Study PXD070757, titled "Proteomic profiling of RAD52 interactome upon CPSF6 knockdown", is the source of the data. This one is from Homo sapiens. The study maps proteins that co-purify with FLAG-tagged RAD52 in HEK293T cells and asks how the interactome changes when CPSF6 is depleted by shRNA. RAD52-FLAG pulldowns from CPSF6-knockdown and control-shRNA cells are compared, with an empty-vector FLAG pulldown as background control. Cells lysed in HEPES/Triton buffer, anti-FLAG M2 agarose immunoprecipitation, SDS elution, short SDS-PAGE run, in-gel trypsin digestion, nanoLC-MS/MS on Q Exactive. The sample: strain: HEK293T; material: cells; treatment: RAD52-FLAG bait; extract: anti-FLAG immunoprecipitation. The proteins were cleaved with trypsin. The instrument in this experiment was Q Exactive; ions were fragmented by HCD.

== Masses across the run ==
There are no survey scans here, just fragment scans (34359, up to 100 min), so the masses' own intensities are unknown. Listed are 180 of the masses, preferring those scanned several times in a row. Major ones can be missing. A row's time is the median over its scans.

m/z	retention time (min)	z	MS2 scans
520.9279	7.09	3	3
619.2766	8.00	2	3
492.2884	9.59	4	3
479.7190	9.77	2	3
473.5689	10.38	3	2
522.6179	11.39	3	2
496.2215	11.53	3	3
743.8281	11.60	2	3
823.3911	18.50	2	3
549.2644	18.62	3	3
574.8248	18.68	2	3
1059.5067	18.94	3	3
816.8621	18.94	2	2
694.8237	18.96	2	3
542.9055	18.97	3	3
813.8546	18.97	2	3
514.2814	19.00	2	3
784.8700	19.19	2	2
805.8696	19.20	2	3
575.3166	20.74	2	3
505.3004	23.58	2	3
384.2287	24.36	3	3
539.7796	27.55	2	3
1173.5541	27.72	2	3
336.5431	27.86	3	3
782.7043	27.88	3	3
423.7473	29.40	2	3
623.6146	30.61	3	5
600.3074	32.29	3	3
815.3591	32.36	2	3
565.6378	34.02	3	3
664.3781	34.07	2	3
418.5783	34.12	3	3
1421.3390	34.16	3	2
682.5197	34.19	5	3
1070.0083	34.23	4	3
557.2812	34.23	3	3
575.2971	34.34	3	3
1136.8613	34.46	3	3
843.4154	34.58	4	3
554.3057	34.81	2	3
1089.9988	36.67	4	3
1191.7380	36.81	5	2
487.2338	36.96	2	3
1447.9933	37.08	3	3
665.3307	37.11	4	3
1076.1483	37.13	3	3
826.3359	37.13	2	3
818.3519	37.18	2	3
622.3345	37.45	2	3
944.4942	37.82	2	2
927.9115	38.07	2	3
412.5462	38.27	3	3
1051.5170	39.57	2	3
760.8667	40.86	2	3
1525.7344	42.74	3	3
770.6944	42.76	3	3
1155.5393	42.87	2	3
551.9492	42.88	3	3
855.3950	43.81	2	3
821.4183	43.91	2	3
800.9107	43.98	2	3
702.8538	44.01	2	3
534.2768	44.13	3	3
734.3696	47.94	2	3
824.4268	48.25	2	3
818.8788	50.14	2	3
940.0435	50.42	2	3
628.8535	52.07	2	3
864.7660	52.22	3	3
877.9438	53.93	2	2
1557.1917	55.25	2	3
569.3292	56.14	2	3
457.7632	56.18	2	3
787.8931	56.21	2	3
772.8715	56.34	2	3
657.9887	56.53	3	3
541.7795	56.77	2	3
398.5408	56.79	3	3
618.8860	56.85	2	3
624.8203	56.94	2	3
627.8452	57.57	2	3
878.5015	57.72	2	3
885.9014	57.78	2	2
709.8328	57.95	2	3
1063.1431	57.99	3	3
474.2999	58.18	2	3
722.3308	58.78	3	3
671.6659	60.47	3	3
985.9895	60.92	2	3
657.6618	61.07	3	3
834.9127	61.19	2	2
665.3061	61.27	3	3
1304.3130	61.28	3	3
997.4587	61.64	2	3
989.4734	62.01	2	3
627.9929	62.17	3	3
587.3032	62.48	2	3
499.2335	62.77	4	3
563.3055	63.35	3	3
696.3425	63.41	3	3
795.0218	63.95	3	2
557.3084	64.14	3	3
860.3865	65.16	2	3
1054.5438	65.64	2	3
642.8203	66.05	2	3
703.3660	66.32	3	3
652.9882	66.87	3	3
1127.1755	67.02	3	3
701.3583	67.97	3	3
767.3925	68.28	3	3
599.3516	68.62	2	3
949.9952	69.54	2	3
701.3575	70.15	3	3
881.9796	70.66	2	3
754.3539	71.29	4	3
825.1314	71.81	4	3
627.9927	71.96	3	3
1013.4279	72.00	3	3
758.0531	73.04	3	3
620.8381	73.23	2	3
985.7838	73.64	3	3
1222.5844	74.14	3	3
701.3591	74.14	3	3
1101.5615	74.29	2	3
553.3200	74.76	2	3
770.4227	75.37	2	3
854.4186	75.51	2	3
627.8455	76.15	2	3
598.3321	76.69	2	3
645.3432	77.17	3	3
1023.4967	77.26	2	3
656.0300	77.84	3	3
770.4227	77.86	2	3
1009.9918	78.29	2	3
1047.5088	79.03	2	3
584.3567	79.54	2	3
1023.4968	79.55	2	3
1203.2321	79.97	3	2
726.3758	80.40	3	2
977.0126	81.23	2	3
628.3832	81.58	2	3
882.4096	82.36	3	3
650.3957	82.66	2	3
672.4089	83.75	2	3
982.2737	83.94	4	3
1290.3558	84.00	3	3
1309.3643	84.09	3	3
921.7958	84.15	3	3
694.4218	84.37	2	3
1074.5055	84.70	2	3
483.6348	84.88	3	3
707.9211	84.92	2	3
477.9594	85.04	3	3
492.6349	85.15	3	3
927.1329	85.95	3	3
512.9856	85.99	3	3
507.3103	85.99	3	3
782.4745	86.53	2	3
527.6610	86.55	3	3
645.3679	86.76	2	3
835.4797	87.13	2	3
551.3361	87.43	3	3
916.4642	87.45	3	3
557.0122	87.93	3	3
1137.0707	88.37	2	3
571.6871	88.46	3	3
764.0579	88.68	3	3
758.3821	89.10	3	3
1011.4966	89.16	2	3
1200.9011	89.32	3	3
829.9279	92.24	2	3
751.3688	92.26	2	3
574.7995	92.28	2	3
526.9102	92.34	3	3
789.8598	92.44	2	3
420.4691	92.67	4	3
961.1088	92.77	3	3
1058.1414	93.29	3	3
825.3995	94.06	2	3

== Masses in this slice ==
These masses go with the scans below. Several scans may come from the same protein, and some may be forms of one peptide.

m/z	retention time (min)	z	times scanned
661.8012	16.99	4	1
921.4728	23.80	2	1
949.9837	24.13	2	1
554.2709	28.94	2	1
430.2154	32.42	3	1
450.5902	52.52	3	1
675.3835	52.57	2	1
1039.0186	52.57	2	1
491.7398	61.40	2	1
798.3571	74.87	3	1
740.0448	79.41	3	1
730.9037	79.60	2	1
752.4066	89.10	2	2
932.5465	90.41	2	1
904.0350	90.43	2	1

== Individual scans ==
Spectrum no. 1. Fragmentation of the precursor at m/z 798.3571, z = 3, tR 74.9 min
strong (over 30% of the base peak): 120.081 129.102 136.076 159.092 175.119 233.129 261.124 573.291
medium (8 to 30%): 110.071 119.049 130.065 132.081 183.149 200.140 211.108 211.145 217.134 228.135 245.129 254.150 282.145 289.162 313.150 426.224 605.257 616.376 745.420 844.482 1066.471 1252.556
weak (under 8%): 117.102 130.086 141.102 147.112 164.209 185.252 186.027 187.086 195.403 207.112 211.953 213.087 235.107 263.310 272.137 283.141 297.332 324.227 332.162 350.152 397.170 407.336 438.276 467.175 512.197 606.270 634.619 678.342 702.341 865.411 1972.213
Fragment assignments: 175.119 = y1 | 289.162 = y2 | 426.224 = y3 | 573.291 = y4 | 702.341 = y5 | 865.411 = y6 | 1066.471 = y8 | 1252.556 = y9 | 261.124 = b2 | 272.137 = y2-NH3 | 233.129 = a2 | 183.149 = PI-CO internal | 207.112 = FS-CO internal | 211.145 = PI internal | 217.134 = PF-CO internal | 235.107 = FS internal | 245.129 = PF internal | 332.162 = PFS internal | 350.152 = YW internal | 605.257 = PFSSAD internal | 110.071 = Imm-H | 120.081 = Imm-F | 136.076 = Imm-Y | 159.092 = Imm-W
Candidates, best first:
- YPIPFSSADYWSNYEFHNR - 99%
Source protein: Zinc finger C3H1 domain-containing protein (ZFC3H1, O60293)

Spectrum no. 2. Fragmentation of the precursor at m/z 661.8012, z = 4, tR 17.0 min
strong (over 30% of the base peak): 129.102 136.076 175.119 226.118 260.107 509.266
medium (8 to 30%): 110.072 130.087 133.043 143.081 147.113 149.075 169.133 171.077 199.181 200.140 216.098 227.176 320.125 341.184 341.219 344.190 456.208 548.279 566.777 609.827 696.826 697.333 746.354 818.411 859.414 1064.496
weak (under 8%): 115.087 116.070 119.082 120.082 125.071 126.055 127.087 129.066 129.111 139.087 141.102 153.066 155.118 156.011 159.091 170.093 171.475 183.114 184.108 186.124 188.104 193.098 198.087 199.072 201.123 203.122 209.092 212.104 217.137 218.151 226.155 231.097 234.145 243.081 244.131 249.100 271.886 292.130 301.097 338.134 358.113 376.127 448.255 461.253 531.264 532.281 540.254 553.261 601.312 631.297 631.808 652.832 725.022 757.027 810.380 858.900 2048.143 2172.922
Fragment assignments: 175.119 = y1 | 531.264 = y4 | 344.190 = y5²⁺ | 509.266 = y8²⁺ | 566.777 = y9²⁺ | 631.297 = y10²⁺ | 696.826 = y11²⁺ | 746.354 = y12²⁺ | 810.380 = y13²⁺ | 858.900 = y14²⁺ | 757.027 = y19³⁺ | 216.098 = b2 | 376.127 = b3 | 198.087 = b2-H2O | 199.072 = b2-NH3 | 358.113 = b3-H2O | 188.104 = a2 | 456.208 = PKDD internal | 553.261 = PPKDD internal | 133.043 = Imm-C(cam) | 697.333 = y11²⁺ 13C
Candidates, best first:
- NTC[+57.0215]PPKDDPQVMEDKSDRPVC[+57.0215]R - 99%
Source protein: Proline-rich protein 3 (PRR3, P79522)

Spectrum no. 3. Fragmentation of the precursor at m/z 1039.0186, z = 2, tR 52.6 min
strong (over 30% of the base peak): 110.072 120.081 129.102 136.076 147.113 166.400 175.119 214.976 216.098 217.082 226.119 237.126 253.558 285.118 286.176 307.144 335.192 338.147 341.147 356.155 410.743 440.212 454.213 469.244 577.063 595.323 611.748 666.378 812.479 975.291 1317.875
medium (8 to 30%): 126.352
Fragment assignments: none
Candidates, best first: no reliable match

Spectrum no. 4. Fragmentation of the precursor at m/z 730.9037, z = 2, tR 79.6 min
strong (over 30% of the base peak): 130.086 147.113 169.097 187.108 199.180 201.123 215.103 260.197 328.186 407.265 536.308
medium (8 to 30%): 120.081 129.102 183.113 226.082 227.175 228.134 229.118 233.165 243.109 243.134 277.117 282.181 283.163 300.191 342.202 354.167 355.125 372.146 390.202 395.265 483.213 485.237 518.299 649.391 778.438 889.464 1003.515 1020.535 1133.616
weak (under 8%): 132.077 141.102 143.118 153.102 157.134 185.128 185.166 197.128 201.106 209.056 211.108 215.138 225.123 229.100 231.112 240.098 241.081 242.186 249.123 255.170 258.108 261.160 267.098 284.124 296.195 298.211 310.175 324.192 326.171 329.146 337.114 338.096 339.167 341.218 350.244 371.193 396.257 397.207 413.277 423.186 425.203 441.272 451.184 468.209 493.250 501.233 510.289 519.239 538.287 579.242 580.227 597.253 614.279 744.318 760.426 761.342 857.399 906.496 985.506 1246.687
Fragment assignments: 147.113 = y1 | 260.197 = y2 | 407.265 = y3 | 536.308 = y4 | 649.391 = y5 | 778.438 = y6 | 906.496 = y7 | 1020.535 = y8 | 1133.616 = y9 | 215.103 = b2 | 328.186 = b3 | 441.272 = b4 | 129.102 = y1-H2O | 130.086 = y1-NH3 | 242.186 = y2-H2O | 518.299 = y4-H2O | 760.426 = y6-H2O | 889.464 = y7-NH3 | 1003.515 = y8-NH3 | 310.175 = b3-H2O | 538.287 = b5-NH3 | 187.108 = a2 | 300.191 = a3 | 413.277 = a4 | 199.180 = LL-CO internal | 201.123 = DL-CO internal | 215.138 = EI-CO internal | 225.123 = EI-H2O internal | 227.175 = LL internal | 228.134 = LN internal | 229.118 = DL internal | 233.165 = FL-CO internal | 240.098 = QE-H2O internal | 243.109 = NQ internal | 243.134 = EI internal | 249.123 = EF-CO internal | 258.108 = QE internal | 261.160 = FL internal | 277.117 = EF internal | 341.218 = LLN internal | 342.202 = DLL internal | 371.193 = QEI internal | 390.202 = IEF internal | 485.237 = LNQE internal | 120.081 = Imm-F
Candidates, best first:
- VDLLNQEIEFLK - 99%
Source protein: Keratin, type II cytoskeletal 2 epidermal (KRT2, P35908) (or a close relative), a common contaminant

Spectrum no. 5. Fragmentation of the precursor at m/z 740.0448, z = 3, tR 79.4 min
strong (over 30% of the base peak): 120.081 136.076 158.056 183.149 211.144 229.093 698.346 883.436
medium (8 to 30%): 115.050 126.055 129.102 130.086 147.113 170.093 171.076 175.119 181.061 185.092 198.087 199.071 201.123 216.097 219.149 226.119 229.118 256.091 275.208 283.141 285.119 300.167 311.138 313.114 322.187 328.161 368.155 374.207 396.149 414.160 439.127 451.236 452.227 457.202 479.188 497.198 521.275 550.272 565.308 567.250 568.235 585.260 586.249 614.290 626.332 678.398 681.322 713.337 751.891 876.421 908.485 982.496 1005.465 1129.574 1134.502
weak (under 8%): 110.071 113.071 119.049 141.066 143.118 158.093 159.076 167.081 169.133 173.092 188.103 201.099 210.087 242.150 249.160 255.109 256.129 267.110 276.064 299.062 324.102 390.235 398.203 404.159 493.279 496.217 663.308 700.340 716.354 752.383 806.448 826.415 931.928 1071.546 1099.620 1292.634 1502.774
Fragment assignments: 147.113 = y1 | 275.208 = y2 | 390.235 = y3 | 550.272 = y4 | 713.337 = y5 | 826.415 = y6 | 883.436 = y7 | 982.496 = y8 | 1129.574 = y9 | 1292.634 = y10 | 1502.774 = y12 | 751.891 = y12²⁺ | 216.097 = b2 | 716.354 = b8 | 129.102 = y1-H2O | 130.086 = y1-NH3 | 198.087 = b2-H2O | 199.071 = b2-NH3 | 255.109 = b3-H2O | 256.091 = b3-NH3 | 313.114 = b4-NH3 | 414.160 = b5-NH3 | 585.260 = b7-H2O | 586.249 = b7-NH3 | 698.346 = b8-H2O | 908.485 = b10-H2O | 1071.546 = b11-H2O | 188.103 = a2 | 374.207 = PLY internal | 404.159 = C[+57.0215]DK internal | 439.127 = YC[+57.0215]D internal | 521.275 = PLYF internal | 120.081 = Imm-F | 136.076 = Imm-Y
Candidates, best first:
- QSGGTTALPLYFVGLYC[+57.0215]DKK - 99%
Source protein: Large ribosomal subunit protein mL44 (MRPL44, Q9H9J2)

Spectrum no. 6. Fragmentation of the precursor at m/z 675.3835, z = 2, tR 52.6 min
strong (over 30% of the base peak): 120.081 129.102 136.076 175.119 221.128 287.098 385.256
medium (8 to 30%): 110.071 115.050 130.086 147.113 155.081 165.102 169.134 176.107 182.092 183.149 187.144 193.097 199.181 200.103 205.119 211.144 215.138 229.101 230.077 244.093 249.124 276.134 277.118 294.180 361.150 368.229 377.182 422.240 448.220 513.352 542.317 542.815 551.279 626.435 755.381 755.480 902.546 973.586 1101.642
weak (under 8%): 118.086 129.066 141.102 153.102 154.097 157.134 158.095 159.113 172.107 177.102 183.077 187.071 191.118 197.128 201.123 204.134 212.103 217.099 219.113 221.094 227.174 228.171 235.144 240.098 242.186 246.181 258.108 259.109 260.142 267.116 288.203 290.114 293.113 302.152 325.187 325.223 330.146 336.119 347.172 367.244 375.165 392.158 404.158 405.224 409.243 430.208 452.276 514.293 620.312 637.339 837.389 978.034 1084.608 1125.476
Fragment assignments: 175.119 = y1 | 288.203 = y2 | 385.256 = y3 | 513.352 = y4 | 626.435 = y5 | 755.480 = y6 | 902.546 = y7 | 973.586 = y8 | 1101.642 = y9 | 249.124 = b2 | 377.182 = b3 | 448.220 = b4 | 158.095 = y1-NH3 | 367.244 = y3-H2O | 368.229 = y3-NH3 | 1084.608 = y9-NH3 | 542.317 = y9-H2O²⁺ | 542.815 = y9-NH3²⁺ | 430.208 = b4-H2O | 221.128 = a2 | 172.107 = QA-CO internal | 183.149 = PL-CO internal | 191.118 = AF-CO internal | 200.103 = QA internal | 211.144 = PL internal | 219.113 = AF internal | 242.186 = LK internal | 259.109 = FE-H2O internal | 276.134 = FQ internal | 277.118 = FE internal | 347.172 = FQA internal | 120.081 = Imm-F
Candidates, best first:
- TFQAFELKPLR - 99%
Source protein: Zinc finger C3H1 domain-containing protein (ZFC3H1, O60293)

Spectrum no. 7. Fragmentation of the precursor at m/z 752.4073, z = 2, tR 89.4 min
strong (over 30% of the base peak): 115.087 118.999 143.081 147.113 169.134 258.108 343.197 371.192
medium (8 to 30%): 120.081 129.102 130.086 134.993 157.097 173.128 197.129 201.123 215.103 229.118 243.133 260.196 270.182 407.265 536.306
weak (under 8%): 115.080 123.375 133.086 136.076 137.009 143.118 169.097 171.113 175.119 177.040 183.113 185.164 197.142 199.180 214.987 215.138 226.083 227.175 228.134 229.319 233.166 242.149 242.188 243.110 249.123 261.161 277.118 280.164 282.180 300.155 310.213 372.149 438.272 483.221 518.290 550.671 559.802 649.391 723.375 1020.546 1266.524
Compared with scan 4, this peptide measures about 43.01 Da heavier. The peaks in common include scan 4's y1, y2, y3, y4 and y5. Moved by the same mass: scan 4's b2 to 258.108, b3 to 371.192.
Fragment assignments: 147.113 = y1 | 260.196 = y2 | 407.265 = y3 | 536.306 = y4 | 649.391 = y5 | 143.081 = b1 | 258.108 = b2 | 371.192 = b3 | 129.102 = y1-H2O | 130.086 = y1-NH3 | 242.188 = y2-H2O | 115.087 = a1 | 343.197 = a3 | 199.180 = LL-CO internal | 201.123 = DL-CO internal | 215.138 = EI-CO internal | 227.175 = LL internal | 228.134 = LN internal | 229.118 = DL internal | 233.166 = FL-CO internal | 243.110 = NQ internal | 243.133 = EI internal | 249.123 = EF-CO internal | 261.161 = FL internal | 277.118 = EF internal | 372.149 = NQE internal | 120.081 = Imm-F
Candidates, best first:
- [+43.0058]-VDLLNQEIEFLK - 90%
Source protein: Keratin, type II cytoskeletal 2 epidermal (KRT2, P35908) (or a close relative), a common contaminant

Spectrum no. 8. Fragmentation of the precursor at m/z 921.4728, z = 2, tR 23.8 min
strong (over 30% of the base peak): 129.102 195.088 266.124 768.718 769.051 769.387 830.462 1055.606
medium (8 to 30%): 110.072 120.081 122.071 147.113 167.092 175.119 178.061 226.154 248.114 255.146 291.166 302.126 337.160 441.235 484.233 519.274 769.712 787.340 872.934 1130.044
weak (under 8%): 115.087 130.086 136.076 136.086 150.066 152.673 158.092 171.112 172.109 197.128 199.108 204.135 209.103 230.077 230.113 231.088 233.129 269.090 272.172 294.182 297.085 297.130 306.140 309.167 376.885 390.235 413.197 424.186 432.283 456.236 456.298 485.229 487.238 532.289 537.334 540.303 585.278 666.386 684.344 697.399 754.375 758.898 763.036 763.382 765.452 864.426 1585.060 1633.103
Fragment assignments: 147.113 = y1 | 204.135 = y2 | 291.166 = y3 | 390.235 = y4 | 519.274 = y5 | 830.462 = y8 | 1055.606 = y10 | 195.088 = b2 | 266.124 = b3 | 337.160 = b4 | 484.233 = b5 | 585.278 = b6 | 787.340 = b8 | 129.102 = y1-H2O | 130.086 = y1-NH3 | 248.114 = b3-H2O | 167.092 = a2 | 309.167 = a4 | 456.236 = a5 | 171.112 = PT-CO internal | 199.108 = PT internal | 209.103 = HA internal | 226.154 = PK internal | 441.235 = PTIE internal | 540.303 = PTIEV internal | 666.386 = PKPTIE internal | 110.072 = Imm-H | 120.081 = Imm-F
Candidates, best first:
- GHAAFTSDPKPTIEVSGK - 99%
Source protein: Glutathione reductase, mitochondrial (GSR, P00390)

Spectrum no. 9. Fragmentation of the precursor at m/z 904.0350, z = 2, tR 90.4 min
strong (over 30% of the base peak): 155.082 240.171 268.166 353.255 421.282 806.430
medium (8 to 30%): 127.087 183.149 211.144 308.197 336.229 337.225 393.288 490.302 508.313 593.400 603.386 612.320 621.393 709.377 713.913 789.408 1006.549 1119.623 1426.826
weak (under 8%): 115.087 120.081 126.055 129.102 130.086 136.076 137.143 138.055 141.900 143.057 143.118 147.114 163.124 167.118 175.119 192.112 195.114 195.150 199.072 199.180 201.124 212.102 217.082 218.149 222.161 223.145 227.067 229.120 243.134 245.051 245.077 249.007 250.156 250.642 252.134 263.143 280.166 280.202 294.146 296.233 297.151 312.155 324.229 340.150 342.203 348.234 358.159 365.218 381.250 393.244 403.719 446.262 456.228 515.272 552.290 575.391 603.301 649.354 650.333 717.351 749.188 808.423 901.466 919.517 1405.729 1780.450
Fragment assignments: 175.119 = y1 | 515.272 = y4 | 612.320 = y5 | 709.377 = y6 | 806.430 = y7 | 919.517 = y8 | 1006.549 = y9 | 1119.623 = y10 | 1426.826 = y13 | 713.913 = y13²⁺ | 155.082 = b2 | 268.166 = b3 | 381.250 = b4 | 789.408 = y7-NH3 | 250.156 = b3-H2O | 127.087 = a2 | 240.171 = a3 | 353.255 = a4 | 167.118 = PP-CO internal | 183.149 = PL-CO internal | 195.114 = PP internal | 201.124 = LS internal | 211.144 = PL internal | 308.197 = IPP internal | 324.229 = PLI internal | 421.282 = PLIP internal | 508.313 = PPLLS internal | 621.393 = PPLLSL internal
Candidates, best first:
- GPLIPPLLSLPPPPWGR - 99%
Source protein: Proline-rich protein 3 (PRR3, P79522)

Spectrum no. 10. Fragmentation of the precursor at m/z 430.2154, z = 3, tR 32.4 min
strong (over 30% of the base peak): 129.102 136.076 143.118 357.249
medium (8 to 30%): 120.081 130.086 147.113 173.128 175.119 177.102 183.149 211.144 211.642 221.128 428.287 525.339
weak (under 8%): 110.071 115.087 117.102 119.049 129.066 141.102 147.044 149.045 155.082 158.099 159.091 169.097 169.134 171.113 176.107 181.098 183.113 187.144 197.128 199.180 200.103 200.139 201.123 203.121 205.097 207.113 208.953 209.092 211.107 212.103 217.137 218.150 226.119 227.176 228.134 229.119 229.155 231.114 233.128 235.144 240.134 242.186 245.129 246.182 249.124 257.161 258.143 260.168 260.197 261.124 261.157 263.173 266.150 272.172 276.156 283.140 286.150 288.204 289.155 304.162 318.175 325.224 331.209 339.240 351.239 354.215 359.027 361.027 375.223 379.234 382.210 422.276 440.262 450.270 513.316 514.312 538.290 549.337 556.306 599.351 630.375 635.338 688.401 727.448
Fragment assignments: 147.113 = y1 | 260.197 = y2 | 200.103 = b2 | 129.102 = y1-H2O | 130.086 = y1-NH3 | 242.186 = y2-H2O
Candidates, best first:
- QAAQNEC[+57.0215]QVLK - 55%
- RTDPEC[+57.0215]TAPIK with an M+1 precursor - 5%
Different peptides fit this precursor.
Source protein: Serine/threonine-protein kinase Nek8 (NEK8, Q86SG6), if the peptide is right

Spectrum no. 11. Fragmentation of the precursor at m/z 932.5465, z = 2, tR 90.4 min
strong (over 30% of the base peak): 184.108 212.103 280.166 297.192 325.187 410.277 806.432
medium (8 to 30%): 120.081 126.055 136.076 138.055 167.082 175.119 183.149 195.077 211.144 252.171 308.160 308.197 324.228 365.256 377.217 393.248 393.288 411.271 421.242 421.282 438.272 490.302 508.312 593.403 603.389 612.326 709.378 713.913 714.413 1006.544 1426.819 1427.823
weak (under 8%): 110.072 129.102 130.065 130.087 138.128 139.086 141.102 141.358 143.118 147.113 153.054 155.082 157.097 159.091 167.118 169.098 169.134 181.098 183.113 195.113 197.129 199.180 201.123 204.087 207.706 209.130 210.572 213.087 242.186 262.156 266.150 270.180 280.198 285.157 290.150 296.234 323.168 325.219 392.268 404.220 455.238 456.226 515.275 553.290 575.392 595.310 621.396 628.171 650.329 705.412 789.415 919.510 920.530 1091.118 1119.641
Against scan 9, this peptide measures about 57.02 Da heavier. Recurring here: scan 9's y5, y6, y7, y8, y9, y10, y13 and y13²⁺. Shifted by that mass: that scan's b2 to 212.103, b3 to 325.187, b4 to 438.272.
Fragment assignments: 175.119 = y1 | 515.275 = y4 | 612.326 = y5 | 709.378 = y6 | 806.432 = y7 | 919.510 = y8 | 1006.544 = y9 | 1119.641 = y10 | 1426.819 = y13 | 713.913 = y13²⁺ | 212.103 = b2 | 325.187 = b3 | 438.272 = b4 | 184.108 = a2 | 297.192 = a3 | 410.277 = a4 | 167.118 = PP-CO internal | 183.113 = LS-H2O internal | 183.149 = PL-CO internal | 195.113 = PP internal | 201.123 = LS internal | 211.144 = PL internal | 308.197 = IPP internal | 324.228 = PLI internal | 421.282 = PLIP internal | 508.312 = PPLLS internal | 621.396 = PPLLSL internal | 159.091 = Imm-W | 714.413 = y13²⁺ 13C | 1427.823 = y13 13C
Candidates, best first:
- [+57.0215]-GPLIPPLLSLPPPPWGR - 70%
Source protein: Proline-rich protein 3 (PRR3, P79522), if the peptide is right

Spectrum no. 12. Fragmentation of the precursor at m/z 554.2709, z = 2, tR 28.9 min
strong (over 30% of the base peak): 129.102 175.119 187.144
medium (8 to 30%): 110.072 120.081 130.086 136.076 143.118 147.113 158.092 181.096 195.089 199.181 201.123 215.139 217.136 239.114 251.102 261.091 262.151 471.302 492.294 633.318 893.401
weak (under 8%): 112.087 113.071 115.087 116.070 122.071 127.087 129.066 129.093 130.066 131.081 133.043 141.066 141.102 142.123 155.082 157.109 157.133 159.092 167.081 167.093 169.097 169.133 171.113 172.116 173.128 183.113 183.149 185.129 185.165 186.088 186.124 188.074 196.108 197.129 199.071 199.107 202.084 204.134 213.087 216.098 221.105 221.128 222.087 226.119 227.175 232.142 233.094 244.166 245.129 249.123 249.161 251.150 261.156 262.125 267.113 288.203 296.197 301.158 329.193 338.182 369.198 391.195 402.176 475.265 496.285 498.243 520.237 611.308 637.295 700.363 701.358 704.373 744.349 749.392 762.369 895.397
Fragment assignments: 175.119 = y1 | 262.151 = y2 | 391.195 = y3 | 520.237 = y4 | 633.318 = y5 | 762.369 = y6 | 893.401 = y7 | 215.139 = b2 | 157.109 = y1-H2O | 158.092 = y1-NH3 | 744.349 = y6-H2O | 197.129 = b2-H2O | 187.144 = a2 | 112.087 = Imm-R-NH3
Candidates, best first:
- TIMEIEESR - 99%
Source protein: Inhibitor of Bruton tyrosine kinase (IBTK, Q9P2D0)

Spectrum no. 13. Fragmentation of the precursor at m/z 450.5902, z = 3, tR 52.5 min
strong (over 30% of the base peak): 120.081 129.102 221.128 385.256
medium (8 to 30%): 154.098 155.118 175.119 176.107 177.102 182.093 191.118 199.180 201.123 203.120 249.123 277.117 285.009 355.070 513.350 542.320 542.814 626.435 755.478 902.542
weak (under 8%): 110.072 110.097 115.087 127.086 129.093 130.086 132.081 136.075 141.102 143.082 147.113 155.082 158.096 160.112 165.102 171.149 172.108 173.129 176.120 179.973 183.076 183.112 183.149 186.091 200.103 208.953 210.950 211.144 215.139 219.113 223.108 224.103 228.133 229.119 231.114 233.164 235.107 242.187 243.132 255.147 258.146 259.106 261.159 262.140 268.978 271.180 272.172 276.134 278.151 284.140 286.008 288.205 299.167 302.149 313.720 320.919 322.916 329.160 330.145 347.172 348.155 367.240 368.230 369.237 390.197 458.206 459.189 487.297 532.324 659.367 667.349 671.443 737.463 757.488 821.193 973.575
The same neutral mass as scan 6, at another charge and at about the same time. Recurring here: that scan's y1, y2, y3, y4, y5, y6, y7 and y8.
Fragment assignments: 175.119 = y1 | 288.205 = y2 | 385.256 = y3 | 513.350 = y4 | 626.435 = y5 | 313.720 = y5²⁺ | 755.478 = y6 | 902.542 = y7 | 973.575 = y8 | 487.297 = y8²⁺ | 249.123 = b2 | 271.180 = y2-NH3 | 368.230 = y3-NH3 | 737.463 = y6-H2O | 369.237 = y6-H2O²⁺ | 542.320 = y9-H2O²⁺ | 542.814 = y9-NH3²⁺ | 231.114 = b2-H2O | 221.128 = a2 | 172.108 = QA-CO internal | 183.149 = PL-CO internal | 191.118 = AF-CO internal | 200.103 = QA internal | 211.144 = PL internal | 215.139 = EL-CO internal | 219.113 = AF internal | 242.187 = LK internal | 243.132 = EL internal | 259.106 = FE-H2O internal | 276.134 = FQ internal | 277.117 = FE internal | 330.145 = AFE-H2O internal | 347.172 = FQA internal | 348.155 = AFE internal | 120.081 = Imm-F
Candidates, best first:
- TFQAFELKPLR - 99%
Source protein: Zinc finger C3H1 domain-containing protein (ZFC3H1, O60293)

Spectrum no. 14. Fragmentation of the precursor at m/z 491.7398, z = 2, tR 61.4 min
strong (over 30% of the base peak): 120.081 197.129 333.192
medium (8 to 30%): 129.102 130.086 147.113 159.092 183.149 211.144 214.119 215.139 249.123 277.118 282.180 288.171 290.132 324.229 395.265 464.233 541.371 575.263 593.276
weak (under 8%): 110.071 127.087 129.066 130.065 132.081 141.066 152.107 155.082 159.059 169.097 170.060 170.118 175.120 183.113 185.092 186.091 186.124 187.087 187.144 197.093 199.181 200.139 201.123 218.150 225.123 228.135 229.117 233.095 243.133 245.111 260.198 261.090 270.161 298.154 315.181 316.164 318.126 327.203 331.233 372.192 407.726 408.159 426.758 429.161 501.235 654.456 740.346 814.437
Fragment assignments: 147.113 = y1 | 333.192 = y2 | 464.233 = y3 | 593.276 = y4 | 740.346 = y5 | 243.133 = b2 | 129.102 = y1-H2O | 130.086 = y1-NH3 | 315.181 = y2-H2O | 316.164 = y2-NH3 | 575.263 = y4-H2O | 225.123 = b2-H2O | 372.192 = b3-H2O | 501.235 = b4-H2O | 215.139 = a2 | 233.095 = EM-CO internal | 249.123 = FE-CO internal | 261.090 = EM internal | 277.118 = FE internal | 290.132 = MW-CO internal | 318.126 = MW internal | 408.159 = FEM internal | 120.081 = Imm-F | 159.092 = Imm-W
Candidates, best first:
- ELFEMWK - 90%
Source protein: Large ribosomal subunit protein mL44 (MRPL44, Q9H9J2)

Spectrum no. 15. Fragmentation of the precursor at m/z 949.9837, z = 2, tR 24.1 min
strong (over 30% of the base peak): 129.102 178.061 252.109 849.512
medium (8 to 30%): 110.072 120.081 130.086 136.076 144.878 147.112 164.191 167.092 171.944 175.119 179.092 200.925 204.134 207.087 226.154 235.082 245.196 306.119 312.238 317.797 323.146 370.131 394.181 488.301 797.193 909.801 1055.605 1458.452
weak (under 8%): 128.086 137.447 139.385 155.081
Fragment assignments: 147.112 = y1 | 204.134 = y2 | 1055.605 = y10 | 252.109 = b2 | 323.146 = b3 | 394.181 = b4 | 129.102 = y1-H2O | 130.086 = y1-NH3 | 110.072 = Imm-H | 120.081 = Imm-F
Candidates, best first:
- [+57.0215]-GHAAFTSDPKPTIEVSGK - 20%
- GH[+57.0215]AAFTSDPKPTIEVSGK - 15%
These differ only in where the modification sits.
Source protein: Glutathione reductase, mitochondrial (GSR, P00390), if the peptide is right

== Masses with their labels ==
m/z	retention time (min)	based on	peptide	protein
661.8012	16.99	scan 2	NTC[+57.0215]PPKDDPQVMEDKSDRPVC[+57.0215]R	PRR3
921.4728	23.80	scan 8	GHAAFTSDPKPTIEVSGK	GSR
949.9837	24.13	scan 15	[+57.0215]-GHAAFTSDPKPTIEVSGK (only a guess)	GSR, if the peptide is right
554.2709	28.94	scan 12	TIMEIEESR	IBTK
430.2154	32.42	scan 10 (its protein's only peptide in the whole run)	QAAQNEC[+57.0215]QVLK (uncertain)	NEK8, if the peptide is right (rests on one peptide)
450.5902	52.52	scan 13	TFQAFELKPLR	ZFC3H1
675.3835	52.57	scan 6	TFQAFELKPLR	ZFC3H1
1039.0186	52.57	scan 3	unknown	-
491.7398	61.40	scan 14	ELFEMWK	MRPL44
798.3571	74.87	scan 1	YPIPFSSADYWSNYEFHNR	ZFC3H1
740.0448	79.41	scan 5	QSGGTTALPLYFVGLYC[+57.0215]DKK	MRPL44
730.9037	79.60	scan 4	VDLLNQEIEFLK	KRT2 (or a close relative), a contaminant
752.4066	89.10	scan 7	[+43.0058]-VDLLNQEIEFLK	KRT2 (or a close relative), a contaminant
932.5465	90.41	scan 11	[+57.0215]-GPLIPPLLSLPPPPWGR (uncertain)	PRR3, if the peptide is right
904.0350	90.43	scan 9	GPLIPPLLSLPPPPWGR	PRR3

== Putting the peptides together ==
- Scans 1, 6 and 13: 2 peptides of Zinc finger C3H1 domain-containing protein (ZFC3H1, O60293). These scans cover residues 295-305 and 1824-1842 of its 1989 residues.
- Scans 2 and 9: 2 peptides of Proline-rich protein 3 (PRR3, P79522). These scans cover residues 67-83 and 141-162 of its 188 residues. Scan 11 may belong here too.
- Scans 5 and 14: 2 peptides of Large ribosomal subunit protein mL44 (MRPL44, Q9H9J2). These scans cover residues 227-233 and 260-279 of its 332 residues.